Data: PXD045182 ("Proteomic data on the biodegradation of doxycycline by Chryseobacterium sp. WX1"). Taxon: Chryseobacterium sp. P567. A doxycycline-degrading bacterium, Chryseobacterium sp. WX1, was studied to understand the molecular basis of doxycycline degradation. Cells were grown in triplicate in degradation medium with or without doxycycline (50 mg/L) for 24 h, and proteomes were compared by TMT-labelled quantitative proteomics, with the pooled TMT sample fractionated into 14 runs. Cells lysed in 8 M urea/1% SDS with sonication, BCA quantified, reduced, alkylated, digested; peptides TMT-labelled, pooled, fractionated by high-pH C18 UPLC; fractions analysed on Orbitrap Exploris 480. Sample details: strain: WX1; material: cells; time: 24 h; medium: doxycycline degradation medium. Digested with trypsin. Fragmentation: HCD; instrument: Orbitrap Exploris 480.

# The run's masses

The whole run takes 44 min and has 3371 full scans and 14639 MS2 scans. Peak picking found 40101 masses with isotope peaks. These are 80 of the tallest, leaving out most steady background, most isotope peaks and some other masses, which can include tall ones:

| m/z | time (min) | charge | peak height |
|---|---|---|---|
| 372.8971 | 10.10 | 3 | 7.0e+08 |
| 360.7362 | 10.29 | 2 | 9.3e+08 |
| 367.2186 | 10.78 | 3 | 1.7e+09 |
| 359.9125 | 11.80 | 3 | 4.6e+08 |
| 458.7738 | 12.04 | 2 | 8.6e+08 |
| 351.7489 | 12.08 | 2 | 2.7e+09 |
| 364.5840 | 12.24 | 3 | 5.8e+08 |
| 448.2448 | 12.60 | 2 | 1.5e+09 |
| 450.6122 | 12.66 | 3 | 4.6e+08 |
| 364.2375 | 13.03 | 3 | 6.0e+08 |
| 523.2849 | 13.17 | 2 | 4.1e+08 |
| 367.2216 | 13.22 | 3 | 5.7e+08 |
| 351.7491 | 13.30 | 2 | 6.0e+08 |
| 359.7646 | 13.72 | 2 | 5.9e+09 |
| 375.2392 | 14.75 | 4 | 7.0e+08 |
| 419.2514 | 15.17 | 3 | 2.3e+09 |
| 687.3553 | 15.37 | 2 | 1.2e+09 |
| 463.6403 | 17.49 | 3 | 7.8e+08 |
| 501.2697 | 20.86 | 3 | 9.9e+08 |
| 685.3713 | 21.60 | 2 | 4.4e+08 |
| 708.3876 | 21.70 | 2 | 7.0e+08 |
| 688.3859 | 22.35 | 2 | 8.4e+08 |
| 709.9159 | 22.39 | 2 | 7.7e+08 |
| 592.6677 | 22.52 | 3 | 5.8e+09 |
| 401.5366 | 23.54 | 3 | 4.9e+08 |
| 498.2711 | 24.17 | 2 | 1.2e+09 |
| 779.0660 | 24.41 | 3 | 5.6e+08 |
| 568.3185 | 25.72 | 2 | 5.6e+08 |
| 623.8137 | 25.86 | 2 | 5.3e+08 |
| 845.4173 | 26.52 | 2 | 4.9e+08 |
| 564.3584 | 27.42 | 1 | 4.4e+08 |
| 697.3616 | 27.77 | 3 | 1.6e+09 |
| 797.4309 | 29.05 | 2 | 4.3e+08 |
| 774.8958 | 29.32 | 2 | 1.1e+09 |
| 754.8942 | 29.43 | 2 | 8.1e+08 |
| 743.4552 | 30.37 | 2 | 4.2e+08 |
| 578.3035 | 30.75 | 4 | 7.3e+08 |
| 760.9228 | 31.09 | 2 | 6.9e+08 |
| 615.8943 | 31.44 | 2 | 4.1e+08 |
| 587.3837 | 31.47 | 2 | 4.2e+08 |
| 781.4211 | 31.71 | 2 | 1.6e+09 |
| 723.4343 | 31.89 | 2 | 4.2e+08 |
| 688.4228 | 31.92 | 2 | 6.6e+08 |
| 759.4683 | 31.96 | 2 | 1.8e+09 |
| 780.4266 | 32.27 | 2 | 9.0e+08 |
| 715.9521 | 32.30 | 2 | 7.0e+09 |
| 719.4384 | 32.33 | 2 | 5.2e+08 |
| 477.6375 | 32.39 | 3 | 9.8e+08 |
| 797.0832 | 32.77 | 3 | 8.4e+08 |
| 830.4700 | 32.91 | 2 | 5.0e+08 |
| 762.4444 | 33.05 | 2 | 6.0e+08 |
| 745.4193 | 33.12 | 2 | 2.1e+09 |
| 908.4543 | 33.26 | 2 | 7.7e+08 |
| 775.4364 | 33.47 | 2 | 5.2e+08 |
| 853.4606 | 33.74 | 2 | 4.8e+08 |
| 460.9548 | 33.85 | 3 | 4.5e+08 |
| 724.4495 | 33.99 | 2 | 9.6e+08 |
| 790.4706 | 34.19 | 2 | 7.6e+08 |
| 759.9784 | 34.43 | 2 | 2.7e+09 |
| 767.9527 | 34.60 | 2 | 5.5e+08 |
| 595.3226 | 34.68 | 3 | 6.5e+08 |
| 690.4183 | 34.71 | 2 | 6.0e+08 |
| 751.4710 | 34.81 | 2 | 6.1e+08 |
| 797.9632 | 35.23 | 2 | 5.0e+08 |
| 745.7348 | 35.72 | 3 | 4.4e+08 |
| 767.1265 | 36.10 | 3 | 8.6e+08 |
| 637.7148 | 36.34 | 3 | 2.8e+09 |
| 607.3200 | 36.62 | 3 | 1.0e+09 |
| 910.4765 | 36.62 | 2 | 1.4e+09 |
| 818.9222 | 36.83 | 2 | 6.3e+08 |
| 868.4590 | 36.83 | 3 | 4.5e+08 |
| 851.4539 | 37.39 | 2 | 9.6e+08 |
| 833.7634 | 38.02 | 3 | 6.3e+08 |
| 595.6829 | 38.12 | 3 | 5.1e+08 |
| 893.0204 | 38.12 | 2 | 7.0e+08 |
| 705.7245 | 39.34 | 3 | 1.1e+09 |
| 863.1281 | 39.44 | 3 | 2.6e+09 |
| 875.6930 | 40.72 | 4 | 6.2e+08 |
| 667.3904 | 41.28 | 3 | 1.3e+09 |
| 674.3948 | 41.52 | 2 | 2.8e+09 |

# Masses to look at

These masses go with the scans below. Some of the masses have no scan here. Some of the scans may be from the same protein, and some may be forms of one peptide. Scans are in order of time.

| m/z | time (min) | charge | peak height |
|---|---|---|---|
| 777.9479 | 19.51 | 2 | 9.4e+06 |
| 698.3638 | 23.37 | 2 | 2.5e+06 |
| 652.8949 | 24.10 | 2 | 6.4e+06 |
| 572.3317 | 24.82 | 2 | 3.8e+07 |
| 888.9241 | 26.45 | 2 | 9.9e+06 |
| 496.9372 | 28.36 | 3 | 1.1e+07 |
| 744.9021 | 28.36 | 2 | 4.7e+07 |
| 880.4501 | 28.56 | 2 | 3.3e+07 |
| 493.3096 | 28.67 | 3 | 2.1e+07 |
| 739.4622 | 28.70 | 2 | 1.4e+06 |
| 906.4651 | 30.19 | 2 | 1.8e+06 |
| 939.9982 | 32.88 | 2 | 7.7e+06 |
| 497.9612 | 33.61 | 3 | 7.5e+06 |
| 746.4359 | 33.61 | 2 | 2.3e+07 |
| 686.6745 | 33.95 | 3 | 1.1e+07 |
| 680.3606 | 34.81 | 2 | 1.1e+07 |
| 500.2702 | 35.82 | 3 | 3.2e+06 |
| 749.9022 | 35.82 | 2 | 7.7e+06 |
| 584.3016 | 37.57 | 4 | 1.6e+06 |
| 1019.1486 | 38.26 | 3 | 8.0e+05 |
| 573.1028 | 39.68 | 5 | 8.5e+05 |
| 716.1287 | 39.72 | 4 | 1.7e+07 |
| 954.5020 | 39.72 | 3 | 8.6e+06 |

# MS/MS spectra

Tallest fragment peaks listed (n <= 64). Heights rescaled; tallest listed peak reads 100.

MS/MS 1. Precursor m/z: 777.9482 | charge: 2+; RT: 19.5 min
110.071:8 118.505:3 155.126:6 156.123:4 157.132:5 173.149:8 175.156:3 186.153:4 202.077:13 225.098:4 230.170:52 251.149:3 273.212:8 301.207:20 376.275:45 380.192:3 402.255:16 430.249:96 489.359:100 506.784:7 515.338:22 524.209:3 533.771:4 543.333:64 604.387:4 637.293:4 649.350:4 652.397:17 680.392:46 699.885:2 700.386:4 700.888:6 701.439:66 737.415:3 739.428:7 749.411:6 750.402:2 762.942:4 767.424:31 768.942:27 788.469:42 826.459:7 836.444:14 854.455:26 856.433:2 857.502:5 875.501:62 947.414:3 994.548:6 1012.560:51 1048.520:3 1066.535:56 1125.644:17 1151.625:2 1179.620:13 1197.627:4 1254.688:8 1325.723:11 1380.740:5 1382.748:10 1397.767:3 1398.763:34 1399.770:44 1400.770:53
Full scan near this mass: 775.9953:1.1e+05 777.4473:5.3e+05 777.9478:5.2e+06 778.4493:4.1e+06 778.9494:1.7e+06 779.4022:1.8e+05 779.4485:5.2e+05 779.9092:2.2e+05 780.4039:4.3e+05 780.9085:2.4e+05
Candidate: [+229.1629]-AEIHSSPDIK[+229.1629]
Estimated probability: 0.99
Peak assignments:
110.071 → imm(H)
225.098 → internal HS
230.170 → tag ion
251.149 → internal IH
273.212 → a1
301.207 → b1
376.275 → y1
380.192 → internal EIH
402.255 → a2
430.249 → b2
489.359 → y2
506.784 → y7^2+
515.338 → a3
533.771 → b8^2+
543.333 → b3
604.387 → y3
652.397 → a4
680.392 → b4
701.439 → y4
739.428 → a5
749.411 → b5-18
767.424 → b5
768.942 → parent-18^2+
788.469 → y5
826.459 → a6
836.444 → b6-18
854.455 → b6
875.501 → y6
994.548 → y7-18
1012.560 → y7
1048.520 → b8-18
1066.535 → b8
1125.644 → y8
1151.625 → a9
1179.620 → b9
1254.688 → y9

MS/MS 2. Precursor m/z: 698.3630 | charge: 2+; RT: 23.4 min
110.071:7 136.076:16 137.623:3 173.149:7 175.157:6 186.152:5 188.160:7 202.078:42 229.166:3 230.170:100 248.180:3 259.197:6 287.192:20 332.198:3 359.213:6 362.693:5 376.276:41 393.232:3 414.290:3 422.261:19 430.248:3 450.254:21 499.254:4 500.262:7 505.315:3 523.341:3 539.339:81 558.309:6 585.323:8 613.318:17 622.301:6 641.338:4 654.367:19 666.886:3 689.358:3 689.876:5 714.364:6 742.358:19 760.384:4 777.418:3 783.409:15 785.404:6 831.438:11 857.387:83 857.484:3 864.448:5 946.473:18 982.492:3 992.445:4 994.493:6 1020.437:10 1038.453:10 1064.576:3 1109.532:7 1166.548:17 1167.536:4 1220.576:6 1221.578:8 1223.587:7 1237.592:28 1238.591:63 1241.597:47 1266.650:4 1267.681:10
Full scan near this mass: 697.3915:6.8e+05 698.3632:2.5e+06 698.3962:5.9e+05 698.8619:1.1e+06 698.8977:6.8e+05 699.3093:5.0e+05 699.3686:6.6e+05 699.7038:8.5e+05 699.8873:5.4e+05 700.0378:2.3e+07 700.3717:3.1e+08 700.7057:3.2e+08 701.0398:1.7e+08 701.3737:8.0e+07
Candidate: [+229.1629]-GYYEN[+0.9840]YK[+229.1629]
Estimated probability: 0.99
Peak assignments:
136.076 → imm(Y)
230.170 → tag ion
259.197 → a1
287.192 → b1
376.276 → y1
422.261 → a2
450.254 → b2
539.339 → y2
585.323 → a3
613.318 → b3
654.367 → y3
689.358 → parent-18^2+
714.364 → a4
742.358 → b4
783.409 → y4
857.387 → b5
946.473 → y5
1109.532 → y6

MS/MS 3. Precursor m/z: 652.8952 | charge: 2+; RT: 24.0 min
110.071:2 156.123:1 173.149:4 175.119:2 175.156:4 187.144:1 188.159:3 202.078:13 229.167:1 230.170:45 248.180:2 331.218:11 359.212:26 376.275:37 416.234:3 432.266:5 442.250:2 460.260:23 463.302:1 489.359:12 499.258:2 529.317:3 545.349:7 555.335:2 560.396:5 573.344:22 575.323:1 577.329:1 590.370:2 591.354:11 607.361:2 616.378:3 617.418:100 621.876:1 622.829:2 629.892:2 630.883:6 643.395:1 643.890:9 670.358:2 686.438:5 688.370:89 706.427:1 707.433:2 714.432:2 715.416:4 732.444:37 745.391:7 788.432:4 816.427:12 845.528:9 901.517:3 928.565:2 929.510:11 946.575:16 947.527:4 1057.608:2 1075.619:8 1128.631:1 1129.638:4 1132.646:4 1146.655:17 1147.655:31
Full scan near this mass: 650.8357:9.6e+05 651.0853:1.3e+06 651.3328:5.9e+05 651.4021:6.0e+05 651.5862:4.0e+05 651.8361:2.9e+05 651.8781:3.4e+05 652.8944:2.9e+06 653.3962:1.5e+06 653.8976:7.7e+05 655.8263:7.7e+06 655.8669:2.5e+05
Candidate: [+229.1629]-ETLN[+0.9840]GAIK[+229.1629]
Estimated probability: 0.99
Peak assignments:
230.170 → tag ion
331.218 → a1
359.212 → b1
376.275 → y1
432.266 → a2
442.250 → b2-18
460.260 → b2
489.359 → y2
545.349 → a3
555.335 → b3-18
560.396 → y3
573.344 → b3
617.418 → y4
643.890 → parent-18^2+
670.358 → b4-18
688.370 → b4
715.416 → y5-17
732.444 → y5
745.391 → b5
788.432 → a6
816.427 → b6
845.528 → y6
901.517 → a7
928.565 → y7-18
929.510 → b7
946.575 → y7

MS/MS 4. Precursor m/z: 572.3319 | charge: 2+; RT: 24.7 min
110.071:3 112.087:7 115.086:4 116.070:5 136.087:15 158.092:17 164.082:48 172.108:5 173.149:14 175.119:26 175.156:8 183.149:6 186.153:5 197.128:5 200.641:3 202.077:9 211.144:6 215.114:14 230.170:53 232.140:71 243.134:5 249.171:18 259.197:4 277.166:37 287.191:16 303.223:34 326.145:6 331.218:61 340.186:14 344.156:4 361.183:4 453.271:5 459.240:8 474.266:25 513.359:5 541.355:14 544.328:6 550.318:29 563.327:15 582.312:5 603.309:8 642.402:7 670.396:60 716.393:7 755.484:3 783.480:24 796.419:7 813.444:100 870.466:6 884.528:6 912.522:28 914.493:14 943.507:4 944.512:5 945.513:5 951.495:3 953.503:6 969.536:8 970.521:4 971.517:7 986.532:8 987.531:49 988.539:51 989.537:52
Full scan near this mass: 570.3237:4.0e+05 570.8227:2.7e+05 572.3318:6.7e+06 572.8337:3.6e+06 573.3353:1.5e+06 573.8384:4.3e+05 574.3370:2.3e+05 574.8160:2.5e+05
Candidate: [+229.1629]-TPLELEGR
Estimated probability: 0.99
Peak assignments:
112.087 → imm(R-17)
158.092 → y1-17
175.119 → y1
183.149 → internal PL-28
211.144 → internal PL
215.114 → y2-17
230.170 → tag ion
232.140 → y2
243.134 → internal LE
303.223 → a1
331.218 → b1
340.186 → internal PLE
344.156 → y3-17
361.183 → y3
453.271 → internal PLEL
474.266 → y4
513.359 → a3
541.355 → b3
563.327 → parent-18^2+
582.312 → internal PLELE
603.309 → y5
642.402 → a4
670.396 → b4
716.393 → y6
755.484 → a5
783.480 → b5
796.419 → y7-17
813.444 → y7
884.528 → a6
912.522 → b6
969.536 → b7

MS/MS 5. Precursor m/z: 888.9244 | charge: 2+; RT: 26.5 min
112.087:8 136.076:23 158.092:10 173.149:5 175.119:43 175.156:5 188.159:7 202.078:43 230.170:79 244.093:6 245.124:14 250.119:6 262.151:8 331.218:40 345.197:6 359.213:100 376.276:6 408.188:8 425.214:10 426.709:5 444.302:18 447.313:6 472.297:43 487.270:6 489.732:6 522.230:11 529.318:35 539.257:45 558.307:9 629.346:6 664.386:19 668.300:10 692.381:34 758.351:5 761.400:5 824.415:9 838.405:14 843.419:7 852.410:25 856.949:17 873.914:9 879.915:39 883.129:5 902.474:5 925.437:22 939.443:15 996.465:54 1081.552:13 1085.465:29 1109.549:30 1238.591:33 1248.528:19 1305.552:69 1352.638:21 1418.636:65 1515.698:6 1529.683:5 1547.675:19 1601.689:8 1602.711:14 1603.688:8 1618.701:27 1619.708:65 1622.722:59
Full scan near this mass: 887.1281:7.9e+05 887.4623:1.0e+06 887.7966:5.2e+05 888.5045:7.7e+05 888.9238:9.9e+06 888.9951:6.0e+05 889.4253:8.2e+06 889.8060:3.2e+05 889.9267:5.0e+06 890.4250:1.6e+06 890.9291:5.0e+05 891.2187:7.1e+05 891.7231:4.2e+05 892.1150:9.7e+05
Candidate: [+229.1629]-ELGYC[+57.0215]SGIENYSR
Estimated probability: 0.99
Peak assignments:
112.087 → imm(R-17)
136.076 → imm(Y)
158.092 → y1-17
175.119 → y1
230.170 → tag ion
244.093 → internal EN
245.124 → y2-17
262.151 → y2
331.218 → a1
359.213 → b1
408.188 → y3-17
425.214 → y3
444.302 → a2
472.297 → b2
522.230 → y4-17
529.318 → b3
539.257 → y4
664.386 → a4
668.300 → y5
692.381 → b4
824.415 → a5
838.405 → y7
852.410 → b5
879.915 → parent-18^2+
925.437 → y8
939.443 → b6
996.465 → b7
1081.552 → a8
1085.465 → y9
1109.549 → b8
1238.591 → b9
1248.528 → y10
1305.552 → y11
1352.638 → b10
1418.636 → y12
1515.698 → b11
Probable co-eluting peptide: [+229.1629]-DAAAATTAAGAEVAK[+229.1629]/2 at m/z 888.50, with y1 376.276, y2 447.313, b3 487.270, b4 558.307, b5 629.346, b8 902.474

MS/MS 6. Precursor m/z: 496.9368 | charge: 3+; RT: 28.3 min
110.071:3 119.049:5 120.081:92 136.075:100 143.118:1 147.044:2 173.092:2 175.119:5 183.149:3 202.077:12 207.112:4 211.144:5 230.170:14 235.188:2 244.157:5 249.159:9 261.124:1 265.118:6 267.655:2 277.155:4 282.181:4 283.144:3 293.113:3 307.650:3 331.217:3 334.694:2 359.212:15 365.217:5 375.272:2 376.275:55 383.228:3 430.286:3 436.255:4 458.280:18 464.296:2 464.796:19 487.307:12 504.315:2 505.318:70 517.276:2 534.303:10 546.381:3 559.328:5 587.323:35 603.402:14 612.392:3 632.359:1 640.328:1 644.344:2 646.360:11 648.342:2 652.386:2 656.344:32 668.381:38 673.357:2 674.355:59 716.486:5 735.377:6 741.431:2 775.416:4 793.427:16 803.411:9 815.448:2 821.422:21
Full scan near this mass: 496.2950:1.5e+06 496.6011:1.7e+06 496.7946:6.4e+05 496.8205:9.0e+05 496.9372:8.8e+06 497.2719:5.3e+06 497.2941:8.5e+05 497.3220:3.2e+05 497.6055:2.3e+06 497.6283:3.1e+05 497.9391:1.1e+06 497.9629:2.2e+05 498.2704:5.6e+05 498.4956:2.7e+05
Candidate: [+229.1629]-EVESFYEK[+229.1629]
Estimated probability: 0.99
Peak assignments:
120.081 → imm(F)
136.075 → imm(Y)
230.170 → tag ion
244.157 → y2-18^2+
265.118 → internal YE-28
293.113 → internal YE
331.217 → a1
334.694 → y3^2+
359.212 → b1
376.275 → y1
430.286 → a2
458.280 → b2
487.307 → y2-18
505.318 → y2
559.328 → a3
587.323 → b3
646.360 → a4
656.344 → b4-18
668.381 → y3
674.355 → b4
793.427 → a5
803.411 → b5-18
815.448 → y4
821.422 → b5

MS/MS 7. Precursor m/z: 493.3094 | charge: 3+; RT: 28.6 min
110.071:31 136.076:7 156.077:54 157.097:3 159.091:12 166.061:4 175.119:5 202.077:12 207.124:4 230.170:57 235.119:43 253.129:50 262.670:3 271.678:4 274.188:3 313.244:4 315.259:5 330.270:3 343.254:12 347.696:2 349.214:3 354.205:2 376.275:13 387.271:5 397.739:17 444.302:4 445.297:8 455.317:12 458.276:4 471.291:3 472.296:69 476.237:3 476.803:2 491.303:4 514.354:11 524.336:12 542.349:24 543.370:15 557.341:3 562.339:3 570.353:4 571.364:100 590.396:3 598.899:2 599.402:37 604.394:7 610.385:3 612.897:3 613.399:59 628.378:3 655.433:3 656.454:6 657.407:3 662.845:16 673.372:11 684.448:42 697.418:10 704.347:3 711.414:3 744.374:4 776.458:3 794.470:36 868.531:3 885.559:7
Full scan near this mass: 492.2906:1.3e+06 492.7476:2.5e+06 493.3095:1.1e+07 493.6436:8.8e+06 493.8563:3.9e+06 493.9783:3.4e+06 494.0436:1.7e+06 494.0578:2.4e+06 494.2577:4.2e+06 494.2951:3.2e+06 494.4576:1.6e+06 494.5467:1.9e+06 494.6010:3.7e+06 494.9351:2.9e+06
Candidate: [+229.1629]-IEVIPSK[+229.1629]PH
Estimated probability: 0.99
Peak assignments:
110.071 → imm(H)
156.077 → y1
230.170 → tag ion
235.119 → y2-18
253.129 → y2
315.259 → a1
343.254 → b1
349.214 → y4^2+
397.739 → y5^2+
444.302 → a2
445.297 → internal SK[+229.1629]
455.317 → internal K[+229.1629]P
472.296 → b2
524.336 → internal PSK[+229.1629]-18
542.349 → internal PSK[+229.1629]
543.370 → a3
571.364 → b3
604.394 → b7-18^2+
610.385 → y3
613.399 → b7^2+
655.433 → internal IPSK[+229.1629]
656.454 → a4
684.448 → b4
697.418 → y4
776.458 → y5-18
794.470 → y5
868.531 → b6

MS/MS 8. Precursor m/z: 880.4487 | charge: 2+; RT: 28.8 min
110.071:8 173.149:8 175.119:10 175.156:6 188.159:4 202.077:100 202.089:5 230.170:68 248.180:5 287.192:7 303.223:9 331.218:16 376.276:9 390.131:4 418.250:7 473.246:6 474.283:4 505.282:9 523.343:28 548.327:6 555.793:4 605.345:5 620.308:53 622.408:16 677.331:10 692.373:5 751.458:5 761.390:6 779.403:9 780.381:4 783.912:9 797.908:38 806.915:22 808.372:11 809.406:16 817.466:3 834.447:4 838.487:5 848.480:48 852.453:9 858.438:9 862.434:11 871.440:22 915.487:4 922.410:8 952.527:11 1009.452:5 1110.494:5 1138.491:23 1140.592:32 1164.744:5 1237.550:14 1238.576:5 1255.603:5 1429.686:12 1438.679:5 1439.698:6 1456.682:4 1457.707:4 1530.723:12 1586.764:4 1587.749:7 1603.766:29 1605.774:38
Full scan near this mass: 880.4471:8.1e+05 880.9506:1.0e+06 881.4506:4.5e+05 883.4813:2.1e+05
Candidate: [+229.1629]-TSSDGMNSEVK[+229.1629]F
Estimated probability: 0.99
Peak assignments:
230.170 → tag ion
303.223 → a1
331.218 → b1
418.250 → b2
505.282 → b3
523.343 → y2
620.308 → b4
622.408 → y3
677.331 → b5
751.458 → y4
780.381 → a6
797.908 → b11^2+
808.372 → b6
838.487 → y5
871.440 → parent-18^2+
922.410 → b7
952.527 → y6
1009.452 → b8
1110.494 → a9
1138.491 → b9
1140.592 → y8
1237.550 → b10
1238.576 → y9-17
1255.603 → y9
1429.686 → y11

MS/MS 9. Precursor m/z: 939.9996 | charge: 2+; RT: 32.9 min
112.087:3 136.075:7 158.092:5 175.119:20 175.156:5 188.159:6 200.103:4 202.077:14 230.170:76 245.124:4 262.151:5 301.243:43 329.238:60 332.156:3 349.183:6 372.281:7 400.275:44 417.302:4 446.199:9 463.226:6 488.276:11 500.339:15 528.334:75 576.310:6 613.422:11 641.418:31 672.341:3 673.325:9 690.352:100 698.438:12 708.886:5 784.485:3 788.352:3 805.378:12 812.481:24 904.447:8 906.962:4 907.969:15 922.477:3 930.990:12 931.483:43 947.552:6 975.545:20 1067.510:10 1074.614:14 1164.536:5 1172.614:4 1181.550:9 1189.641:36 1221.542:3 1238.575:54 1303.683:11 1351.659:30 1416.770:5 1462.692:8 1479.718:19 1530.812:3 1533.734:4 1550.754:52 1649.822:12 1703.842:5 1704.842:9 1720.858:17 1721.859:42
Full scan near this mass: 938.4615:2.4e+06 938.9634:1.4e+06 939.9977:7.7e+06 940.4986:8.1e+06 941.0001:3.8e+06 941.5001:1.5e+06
Candidate: [+229.1629]-VAQIGNYVDNLNSSR
Estimated probability: 0.99
Peak assignments:
112.087 → imm(R-17)
136.075 → imm(Y)
158.092 → y1-17
175.119 → y1
200.103 → internal AQ
230.170 → tag ion
245.124 → y2-17
262.151 → y2
301.243 → a1
329.238 → b1
332.156 → y3-17
349.183 → y3
372.281 → a2
400.275 → b2
446.199 → y4-17
463.226 → y4
500.339 → a3
528.334 → b3
576.310 → y5
613.422 → a4
641.418 → b4
672.341 → y6-18
673.325 → y6-17
690.352 → y6
698.438 → b5
784.485 → a6
788.352 → y7-17
805.378 → y7
812.481 → b6
904.447 → y8
930.990 → parent-18^2+
931.483 → parent-17^2+
947.552 → a7
975.545 → b7
1067.510 → y9
1074.614 → b8
1164.536 → y10-17
1172.614 → b9-17
1181.550 → y10
1189.641 → b9
1221.542 → y11-17
1238.575 → y11
1303.683 → b10
1351.659 → y12
1416.770 → b11
1462.692 → y13-17
1479.718 → y13
1530.812 → b12
1533.734 → y14-17
1550.754 → y14

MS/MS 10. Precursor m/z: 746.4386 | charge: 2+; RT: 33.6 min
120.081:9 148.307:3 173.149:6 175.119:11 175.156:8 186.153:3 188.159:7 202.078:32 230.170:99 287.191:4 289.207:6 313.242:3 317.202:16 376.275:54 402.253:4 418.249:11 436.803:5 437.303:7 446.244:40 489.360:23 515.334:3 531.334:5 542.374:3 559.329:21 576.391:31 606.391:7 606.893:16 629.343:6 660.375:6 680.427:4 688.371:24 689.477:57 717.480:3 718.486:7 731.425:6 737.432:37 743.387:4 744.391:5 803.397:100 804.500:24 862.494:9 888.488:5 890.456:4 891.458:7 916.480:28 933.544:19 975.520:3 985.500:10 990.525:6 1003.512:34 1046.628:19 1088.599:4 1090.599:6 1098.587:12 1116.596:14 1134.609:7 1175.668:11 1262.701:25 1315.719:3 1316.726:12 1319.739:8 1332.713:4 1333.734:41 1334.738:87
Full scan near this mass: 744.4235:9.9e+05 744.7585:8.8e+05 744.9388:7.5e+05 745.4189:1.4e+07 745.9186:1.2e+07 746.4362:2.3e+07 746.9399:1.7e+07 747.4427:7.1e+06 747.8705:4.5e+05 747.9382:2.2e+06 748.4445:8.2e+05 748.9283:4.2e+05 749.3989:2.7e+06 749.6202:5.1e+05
Candidate: [+229.1629]-SELEDLSLK[+229.1629]
Estimated probability: 0.99
Peak assignments:
230.170 → tag ion
289.207 → a1
317.202 → b1
376.275 → y1
418.249 → a2
446.244 → b2
489.360 → y2
531.334 → a3
559.329 → b3
576.391 → y3
660.375 → a4
688.371 → b4
689.477 → y4
737.432 → parent-18^2+
803.397 → b5
804.500 → y5
888.488 → a6
916.480 → b6
933.544 → y6
975.520 → a7
985.500 → b7-18
1003.512 → b7
1046.628 → y7
1088.599 → a8
1098.587 → b8-18
1116.596 → b8
1175.668 → y8

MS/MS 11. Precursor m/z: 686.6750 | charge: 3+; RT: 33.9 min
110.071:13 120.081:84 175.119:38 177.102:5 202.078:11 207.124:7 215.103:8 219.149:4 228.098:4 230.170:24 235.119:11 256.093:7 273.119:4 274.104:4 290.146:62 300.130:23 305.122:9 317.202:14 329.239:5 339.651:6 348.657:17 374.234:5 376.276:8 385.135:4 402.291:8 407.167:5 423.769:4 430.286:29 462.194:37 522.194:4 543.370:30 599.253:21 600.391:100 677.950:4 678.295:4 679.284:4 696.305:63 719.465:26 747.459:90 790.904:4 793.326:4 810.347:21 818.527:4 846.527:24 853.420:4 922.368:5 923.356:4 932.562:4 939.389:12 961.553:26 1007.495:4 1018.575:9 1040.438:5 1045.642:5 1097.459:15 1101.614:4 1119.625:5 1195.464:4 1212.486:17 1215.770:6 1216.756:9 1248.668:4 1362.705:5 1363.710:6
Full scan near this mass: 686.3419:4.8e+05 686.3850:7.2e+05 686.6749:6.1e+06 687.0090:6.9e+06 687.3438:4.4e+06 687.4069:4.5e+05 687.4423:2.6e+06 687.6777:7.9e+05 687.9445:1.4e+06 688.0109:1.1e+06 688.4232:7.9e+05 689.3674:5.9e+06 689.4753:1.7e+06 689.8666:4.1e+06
Candidate: [+229.1629]-SILGFVDGTENPHGDDR
Estimated probability: 0.99
Peak assignments:
110.071 → imm(H)
120.081 → imm(F)
175.119 → y1
207.124 → internal PH-28
215.103 → internal VD
230.170 → tag ion
235.119 → internal PH
256.093 → internal DGT-18
273.119 → y2-17
274.104 → internal DGT
290.146 → y2
300.130 → y5^2+
317.202 → b1
339.651 → y6-18^2+
348.657 → y6^2+
402.291 → a2
407.167 → internal PHGD
430.286 → b2
462.194 → y4
522.194 → internal PHGDD
543.370 → b3
599.253 → y5
600.391 → b4
678.295 → y6-18
679.284 → y6-17
696.305 → y6
719.465 → a5
747.459 → b5
793.326 → y7-17
810.347 → y7
846.527 → b6
922.368 → y8-17
939.389 → y8
961.553 → b7
1018.575 → b8
1040.438 → y9
1097.459 → y10
1101.614 → b9-18
1119.625 → b9
1195.464 → y11-17
1212.486 → y11
1248.668 → b10
1362.705 → b11
1363.710 → b11 iso1

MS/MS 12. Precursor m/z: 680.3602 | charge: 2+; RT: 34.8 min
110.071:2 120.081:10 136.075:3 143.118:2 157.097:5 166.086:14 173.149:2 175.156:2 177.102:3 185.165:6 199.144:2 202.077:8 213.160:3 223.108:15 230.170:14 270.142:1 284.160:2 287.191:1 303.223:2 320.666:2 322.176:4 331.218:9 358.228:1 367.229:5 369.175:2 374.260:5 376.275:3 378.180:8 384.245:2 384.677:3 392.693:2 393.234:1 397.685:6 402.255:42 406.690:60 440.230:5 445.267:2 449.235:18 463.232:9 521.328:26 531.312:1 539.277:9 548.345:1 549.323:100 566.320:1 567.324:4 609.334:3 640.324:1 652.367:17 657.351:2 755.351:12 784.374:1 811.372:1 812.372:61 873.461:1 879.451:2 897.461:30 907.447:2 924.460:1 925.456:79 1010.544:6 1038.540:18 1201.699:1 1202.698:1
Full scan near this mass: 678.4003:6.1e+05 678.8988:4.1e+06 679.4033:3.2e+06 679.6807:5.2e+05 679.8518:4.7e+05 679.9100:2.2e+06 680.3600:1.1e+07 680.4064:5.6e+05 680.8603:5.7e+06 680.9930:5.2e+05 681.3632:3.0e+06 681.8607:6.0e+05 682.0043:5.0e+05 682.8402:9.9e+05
Candidate: [+229.1629]-HGDTDGLIVGF
Estimated probability: 0.99
Peak assignments:
110.071 → imm(H)
120.081 → imm(F)
157.097 → internal VG
166.086 → y1
185.165 → internal IV-28
213.160 → internal IV
223.108 → y2
230.170 → tag ion
322.176 → y3
367.229 → b1
369.175 → b5-18^2+
378.180 → b5^2+
397.685 → b6-18^2+
406.690 → b6^2+
463.232 → b7^2+
539.277 → b3
548.345 → y5
640.324 → b4
755.351 → b5
784.374 → a6
812.372 → b6
897.461 → a7
907.447 → b7-18
925.456 → b7
1010.544 → a8
1038.540 → b8

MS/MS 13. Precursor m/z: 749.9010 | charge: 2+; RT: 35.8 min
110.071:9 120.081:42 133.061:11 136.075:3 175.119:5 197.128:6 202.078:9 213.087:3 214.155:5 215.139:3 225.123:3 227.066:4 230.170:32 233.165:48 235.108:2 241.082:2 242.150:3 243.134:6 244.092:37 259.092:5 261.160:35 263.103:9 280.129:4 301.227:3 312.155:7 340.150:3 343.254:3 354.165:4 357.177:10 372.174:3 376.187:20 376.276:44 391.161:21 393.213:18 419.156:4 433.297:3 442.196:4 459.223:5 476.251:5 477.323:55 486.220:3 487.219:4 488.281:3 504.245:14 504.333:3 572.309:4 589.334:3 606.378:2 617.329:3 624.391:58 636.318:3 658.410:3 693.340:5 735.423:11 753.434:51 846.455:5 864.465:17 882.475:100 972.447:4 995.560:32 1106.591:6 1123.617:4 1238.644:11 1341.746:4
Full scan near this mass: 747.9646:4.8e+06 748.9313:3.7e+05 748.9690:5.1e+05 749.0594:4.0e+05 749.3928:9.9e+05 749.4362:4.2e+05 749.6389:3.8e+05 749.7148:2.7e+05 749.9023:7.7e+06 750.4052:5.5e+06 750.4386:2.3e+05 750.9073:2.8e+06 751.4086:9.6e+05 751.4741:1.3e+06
Candidate: LFDQIEEFTK[+229.1629]
Estimated probability: 0.99
Peak assignments:
120.081 → imm(F)
214.155 → internal QI-28
215.139 → internal IE-28
225.123 → internal IE-18
230.170 → tag ion
233.165 → a2
235.108 → internal FD-28
241.082 → internal EE-18
242.150 → internal QI
243.134 → internal IE
244.092 → internal DQ
259.092 → internal EE
261.160 → b2
263.103 → internal FD
354.165 → internal IEE-18
357.177 → internal DQI
372.174 → internal IEE
376.187 → b3
376.276 → y1
391.161 → internal FDQ
476.251 → a4
477.323 → y2
486.220 → internal DQIE
487.219 → b4-17
504.245 → b4
589.334 → a5
606.378 → y3-18
617.329 → b5
624.391 → y3
735.423 → y4-18
753.434 → y4
864.465 → y5-18
882.475 → y5
995.560 → y6
1106.591 → y7-17
1123.617 → y7
1238.644 → y8

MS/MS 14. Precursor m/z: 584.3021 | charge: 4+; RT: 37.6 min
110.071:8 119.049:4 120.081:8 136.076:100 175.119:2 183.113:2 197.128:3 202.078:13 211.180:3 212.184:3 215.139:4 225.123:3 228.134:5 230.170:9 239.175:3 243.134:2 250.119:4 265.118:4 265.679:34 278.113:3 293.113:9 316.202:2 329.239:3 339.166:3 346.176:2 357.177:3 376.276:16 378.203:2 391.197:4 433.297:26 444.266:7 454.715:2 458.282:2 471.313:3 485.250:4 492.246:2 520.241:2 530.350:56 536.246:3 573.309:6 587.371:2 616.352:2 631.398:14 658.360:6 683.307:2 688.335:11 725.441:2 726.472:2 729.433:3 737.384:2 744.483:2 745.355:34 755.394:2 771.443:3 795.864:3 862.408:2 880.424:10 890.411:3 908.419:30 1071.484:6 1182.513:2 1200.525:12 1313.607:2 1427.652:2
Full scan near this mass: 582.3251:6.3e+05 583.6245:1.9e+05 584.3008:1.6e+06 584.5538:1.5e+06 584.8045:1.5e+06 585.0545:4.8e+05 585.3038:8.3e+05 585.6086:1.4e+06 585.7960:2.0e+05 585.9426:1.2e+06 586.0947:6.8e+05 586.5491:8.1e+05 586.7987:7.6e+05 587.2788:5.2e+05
Candidate: [+229.1629]-VDEDGYYELNYLTPGK[+229.1629]
Estimated probability: 0.99
Peak assignments:
136.076 → imm(Y)
197.128 → internal LT-18
215.139 → internal LT
225.123 → internal EL-18
228.134 → internal LN
230.170 → tag ion
243.134 → internal EL
250.119 → internal NY-28
265.118 → internal YE-28
265.679 → y3^2+
278.113 → internal NY
293.113 → internal YE
316.202 → y4^2+
329.239 → b1
339.166 → internal ELN-18
357.177 → internal ELN
376.276 → y1
378.203 → internal YLT
391.197 → internal LNY
433.297 → y2
444.266 → b2
492.246 → internal NYLT
520.241 → internal YELN
530.350 → y3
573.309 → b3
631.398 → y4
688.335 → b4
726.472 → y5-18
744.483 → y5
745.355 → b5
880.424 → a6
890.411 → b6-18
908.419 → b6
1071.484 → b7
1182.513 → b8-18
1200.525 → b8
1313.607 → b9
1427.652 → b10

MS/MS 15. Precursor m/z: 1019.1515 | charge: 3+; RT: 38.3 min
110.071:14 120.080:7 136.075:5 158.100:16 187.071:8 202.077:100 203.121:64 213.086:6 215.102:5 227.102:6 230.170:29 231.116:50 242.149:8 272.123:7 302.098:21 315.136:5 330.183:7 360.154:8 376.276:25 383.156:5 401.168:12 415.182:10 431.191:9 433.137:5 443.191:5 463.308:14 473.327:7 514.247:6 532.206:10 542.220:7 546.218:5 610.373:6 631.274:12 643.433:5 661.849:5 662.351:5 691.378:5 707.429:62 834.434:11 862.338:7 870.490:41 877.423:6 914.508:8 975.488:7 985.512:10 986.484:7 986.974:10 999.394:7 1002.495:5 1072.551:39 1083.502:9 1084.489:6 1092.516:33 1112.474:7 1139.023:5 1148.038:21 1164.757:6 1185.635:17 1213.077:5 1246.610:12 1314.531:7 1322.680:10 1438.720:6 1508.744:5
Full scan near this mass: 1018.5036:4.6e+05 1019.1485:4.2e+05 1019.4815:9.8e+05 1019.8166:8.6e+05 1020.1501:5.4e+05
Candidate: MVVDGEIQPDFAMNADHLSDYPFSK[+229.1629]
Estimated probability: 0.99
Peak assignments:
110.071 → imm(H)
120.080 → imm(F)
136.075 → imm(Y)
187.071 → internal GE
203.121 → a2
213.086 → internal PD
215.102 → internal VD
230.170 → tag ion
231.116 → b2
242.149 → internal IQ
272.123 → internal VDG
302.098 → internal DGE
330.183 → b3
360.154 → internal PDF
376.276 → y1
401.168 → internal VDGE
415.182 → internal DGEI
431.191 → internal PDFA
463.308 → y2
610.373 → y3
631.274 → b6
661.849 → y9^2+
662.351 → y9^2+ iso1
707.429 → y4
870.490 → y5
877.423 → y13^2+
985.512 → y6
986.484 → y15^2+
1072.551 → y7
1083.502 → y17-18^2+
1084.489 → b10
1092.516 → y17^2+
1148.038 → y18-17^2+
1185.635 → y8
1213.077 → y19^2+
1322.680 → y9
1508.744 → y11

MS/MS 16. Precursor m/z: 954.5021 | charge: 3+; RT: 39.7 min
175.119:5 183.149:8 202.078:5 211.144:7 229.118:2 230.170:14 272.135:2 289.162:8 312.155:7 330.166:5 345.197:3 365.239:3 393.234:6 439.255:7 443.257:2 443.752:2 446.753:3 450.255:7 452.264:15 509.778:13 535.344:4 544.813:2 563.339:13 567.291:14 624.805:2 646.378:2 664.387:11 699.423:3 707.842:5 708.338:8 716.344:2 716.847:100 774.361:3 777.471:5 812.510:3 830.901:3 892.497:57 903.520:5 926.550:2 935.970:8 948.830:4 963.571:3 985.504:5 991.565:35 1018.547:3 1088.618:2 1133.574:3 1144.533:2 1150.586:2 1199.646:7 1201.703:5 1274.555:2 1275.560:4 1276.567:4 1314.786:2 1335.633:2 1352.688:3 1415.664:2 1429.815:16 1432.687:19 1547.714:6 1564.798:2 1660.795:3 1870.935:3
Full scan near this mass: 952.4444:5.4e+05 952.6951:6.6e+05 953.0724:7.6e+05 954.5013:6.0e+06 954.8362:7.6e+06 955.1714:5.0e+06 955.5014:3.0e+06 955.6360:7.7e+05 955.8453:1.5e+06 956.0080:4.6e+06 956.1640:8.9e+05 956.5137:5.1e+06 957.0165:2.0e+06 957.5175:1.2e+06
Candidate: [+229.1629]-YGITLDVPIIDPSDDDQK[+229.1629]ENR
Estimated probability: 0.99
Peak assignments:
175.119 → y1
183.149 → internal PI-28
211.144 → internal PI
229.118 → internal LD
230.170 → tag ion
272.135 → y2-17
289.162 → y2
312.155 → internal DVP
330.166 → internal TLD
365.239 → a1
393.234 → b1
439.255 → internal PIID
443.257 → y5-18^2+
443.752 → y5-17^2+
450.255 → b2
452.264 → y5^2+
509.778 → y6^2+
535.344 → a3
563.339 → b3
567.291 → y7^2+
624.805 → y8^2+
646.378 → b4-18
664.387 → b4
707.842 → y10-18^2+
708.338 → y10-17^2+
716.847 → y10^2+
774.361 → y11^2+
777.471 → b5
830.901 → y12^2+
892.497 → b6
903.520 → y5
935.970 → y14^2+
948.830 → parent-17^3+
963.571 → a7
985.504 → y15^2+
991.565 → b7
1018.547 → y6
1088.618 → b8
1133.574 → y7
1201.703 → b9
1314.786 → b10
1335.633 → y9
1415.664 → y10-17
1429.815 → b11
1432.687 → y10
1547.714 → y11
1660.795 → y12
1870.935 → y14

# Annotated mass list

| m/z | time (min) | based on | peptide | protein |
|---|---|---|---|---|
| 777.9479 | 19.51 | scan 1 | [+229.1629]-AEIHSSPDIK[+229.1629] | Uncharacterized protein (A0A411DM40) |
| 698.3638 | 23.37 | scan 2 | [+229.1629]-GYYEN[+0.9840]YK[+229.1629] | TonB-dependent receptor (A0A411DNY0) |
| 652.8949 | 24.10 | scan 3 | [+229.1629]-ETLN[+0.9840]GAIK[+229.1629] | uvrB |
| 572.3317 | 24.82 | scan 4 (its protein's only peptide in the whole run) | [+229.1629]-TPLELEGR | ccoN (rests on one peptide) |
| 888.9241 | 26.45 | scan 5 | [+229.1629]-ELGYC[+57.0215]SGIENYSR | uvrB |
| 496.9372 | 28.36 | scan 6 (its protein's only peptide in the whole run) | [+229.1629]-EVESFYEK[+229.1629] | Uncharacterized protein (A0A1Z3W050) (rests on one peptide) |
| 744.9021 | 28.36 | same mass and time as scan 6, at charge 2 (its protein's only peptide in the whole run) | [+229.1629]-EVESFYEK[+229.1629] | Uncharacterized protein (A0A1Z3W050) (rests on one peptide) |
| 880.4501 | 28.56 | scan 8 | [+229.1629]-TSSDGMNSEVK[+229.1629]F | Uncharacterized protein (A0A411DM40) |
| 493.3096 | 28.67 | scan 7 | [+229.1629]-IEVIPSK[+229.1629]PH | NADP-dependent malic enzyme (A0A411DSP2) |
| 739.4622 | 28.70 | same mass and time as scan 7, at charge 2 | [+229.1629]-IEVIPSK[+229.1629]PH | NADP-dependent malic enzyme (A0A411DSP2) |
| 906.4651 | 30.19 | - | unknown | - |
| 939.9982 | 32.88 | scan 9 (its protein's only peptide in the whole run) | [+229.1629]-VAQIGNYVDNLNSSR | Uncharacterized protein (A0A4U8VU62) (rests on one peptide) |
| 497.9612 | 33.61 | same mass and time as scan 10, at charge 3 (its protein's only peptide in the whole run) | [+229.1629]-SELEDLSLK[+229.1629] | Bifunctional (P)ppGpp synthetase/guanosine-3',5'-bis(Diphosphate) 3'-pyrophosphohydrolase (A0A411DM37) (rests on one peptide) |
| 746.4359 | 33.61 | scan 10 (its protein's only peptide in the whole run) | [+229.1629]-SELEDLSLK[+229.1629] | Bifunctional (P)ppGpp synthetase/guanosine-3',5'-bis(Diphosphate) 3'-pyrophosphohydrolase (A0A411DM37) (rests on one peptide) |
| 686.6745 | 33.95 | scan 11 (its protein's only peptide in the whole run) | [+229.1629]-SILGFVDGTENPHGDDR | Dyp-type peroxidase (A0A411DP59) (rests on one peptide) |
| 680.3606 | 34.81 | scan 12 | [+229.1629]-HGDTDGLIVGF | NADP-dependent malic enzyme (A0A411DSP2) |
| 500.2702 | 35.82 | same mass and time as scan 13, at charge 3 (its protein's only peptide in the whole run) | LFDQIEEFTK[+229.1629] | GNAT family N-acetyltransferase (A0A411DTU0) (rests on one peptide) |
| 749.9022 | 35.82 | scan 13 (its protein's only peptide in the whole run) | LFDQIEEFTK[+229.1629] | GNAT family N-acetyltransferase (A0A411DTU0) (rests on one peptide) |
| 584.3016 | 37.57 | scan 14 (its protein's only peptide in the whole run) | [+229.1629]-VDEDGYYELNYLTPGK[+229.1629] | SbsA Ig-like domain-containing protein (A0A411DNW9) (rests on one peptide) |
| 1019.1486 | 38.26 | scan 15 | MVVDGEIQPDFAMNADHLSDYPFSK[+229.1629] | NADP-dependent malic enzyme (A0A411DSP2) |
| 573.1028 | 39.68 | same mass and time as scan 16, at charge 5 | [+229.1629]-YGITLDVPIIDPSDDDQK[+229.1629]ENR | NADP-dependent malic enzyme (A0A411DSP2) |
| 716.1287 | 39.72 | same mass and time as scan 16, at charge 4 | [+229.1629]-YGITLDVPIIDPSDDDQK[+229.1629]ENR | NADP-dependent malic enzyme (A0A411DSP2) |
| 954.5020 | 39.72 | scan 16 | [+229.1629]-YGITLDVPIIDPSDDDQK[+229.1629]ENR | NADP-dependent malic enzyme (A0A411DSP2) |

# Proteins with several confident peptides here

- Scans 1 and 8: 2 peptides of Uncharacterized protein (EU348_09640, A0A411DM40, Chryseobacterium indologenes). These scans cover residues 98-107 and 110-121 of its 121 residues.
- Scans 3 and 5: 2 peptides of UvrABC system protein B (uvrB, A0A411DPH1, Chryseobacterium indologenes). These scans cover residues 252-259 and 297-309 of its 663 residues.
- Scans 7, 12, 15 and 16: 4 peptides of NADP-dependent malic enzyme (EU348_20275, A0A411DSP2, Chryseobacterium indologenes). These scans cover residues 28-36, 491-511, 549-559 and 664-688 of its 761 residues.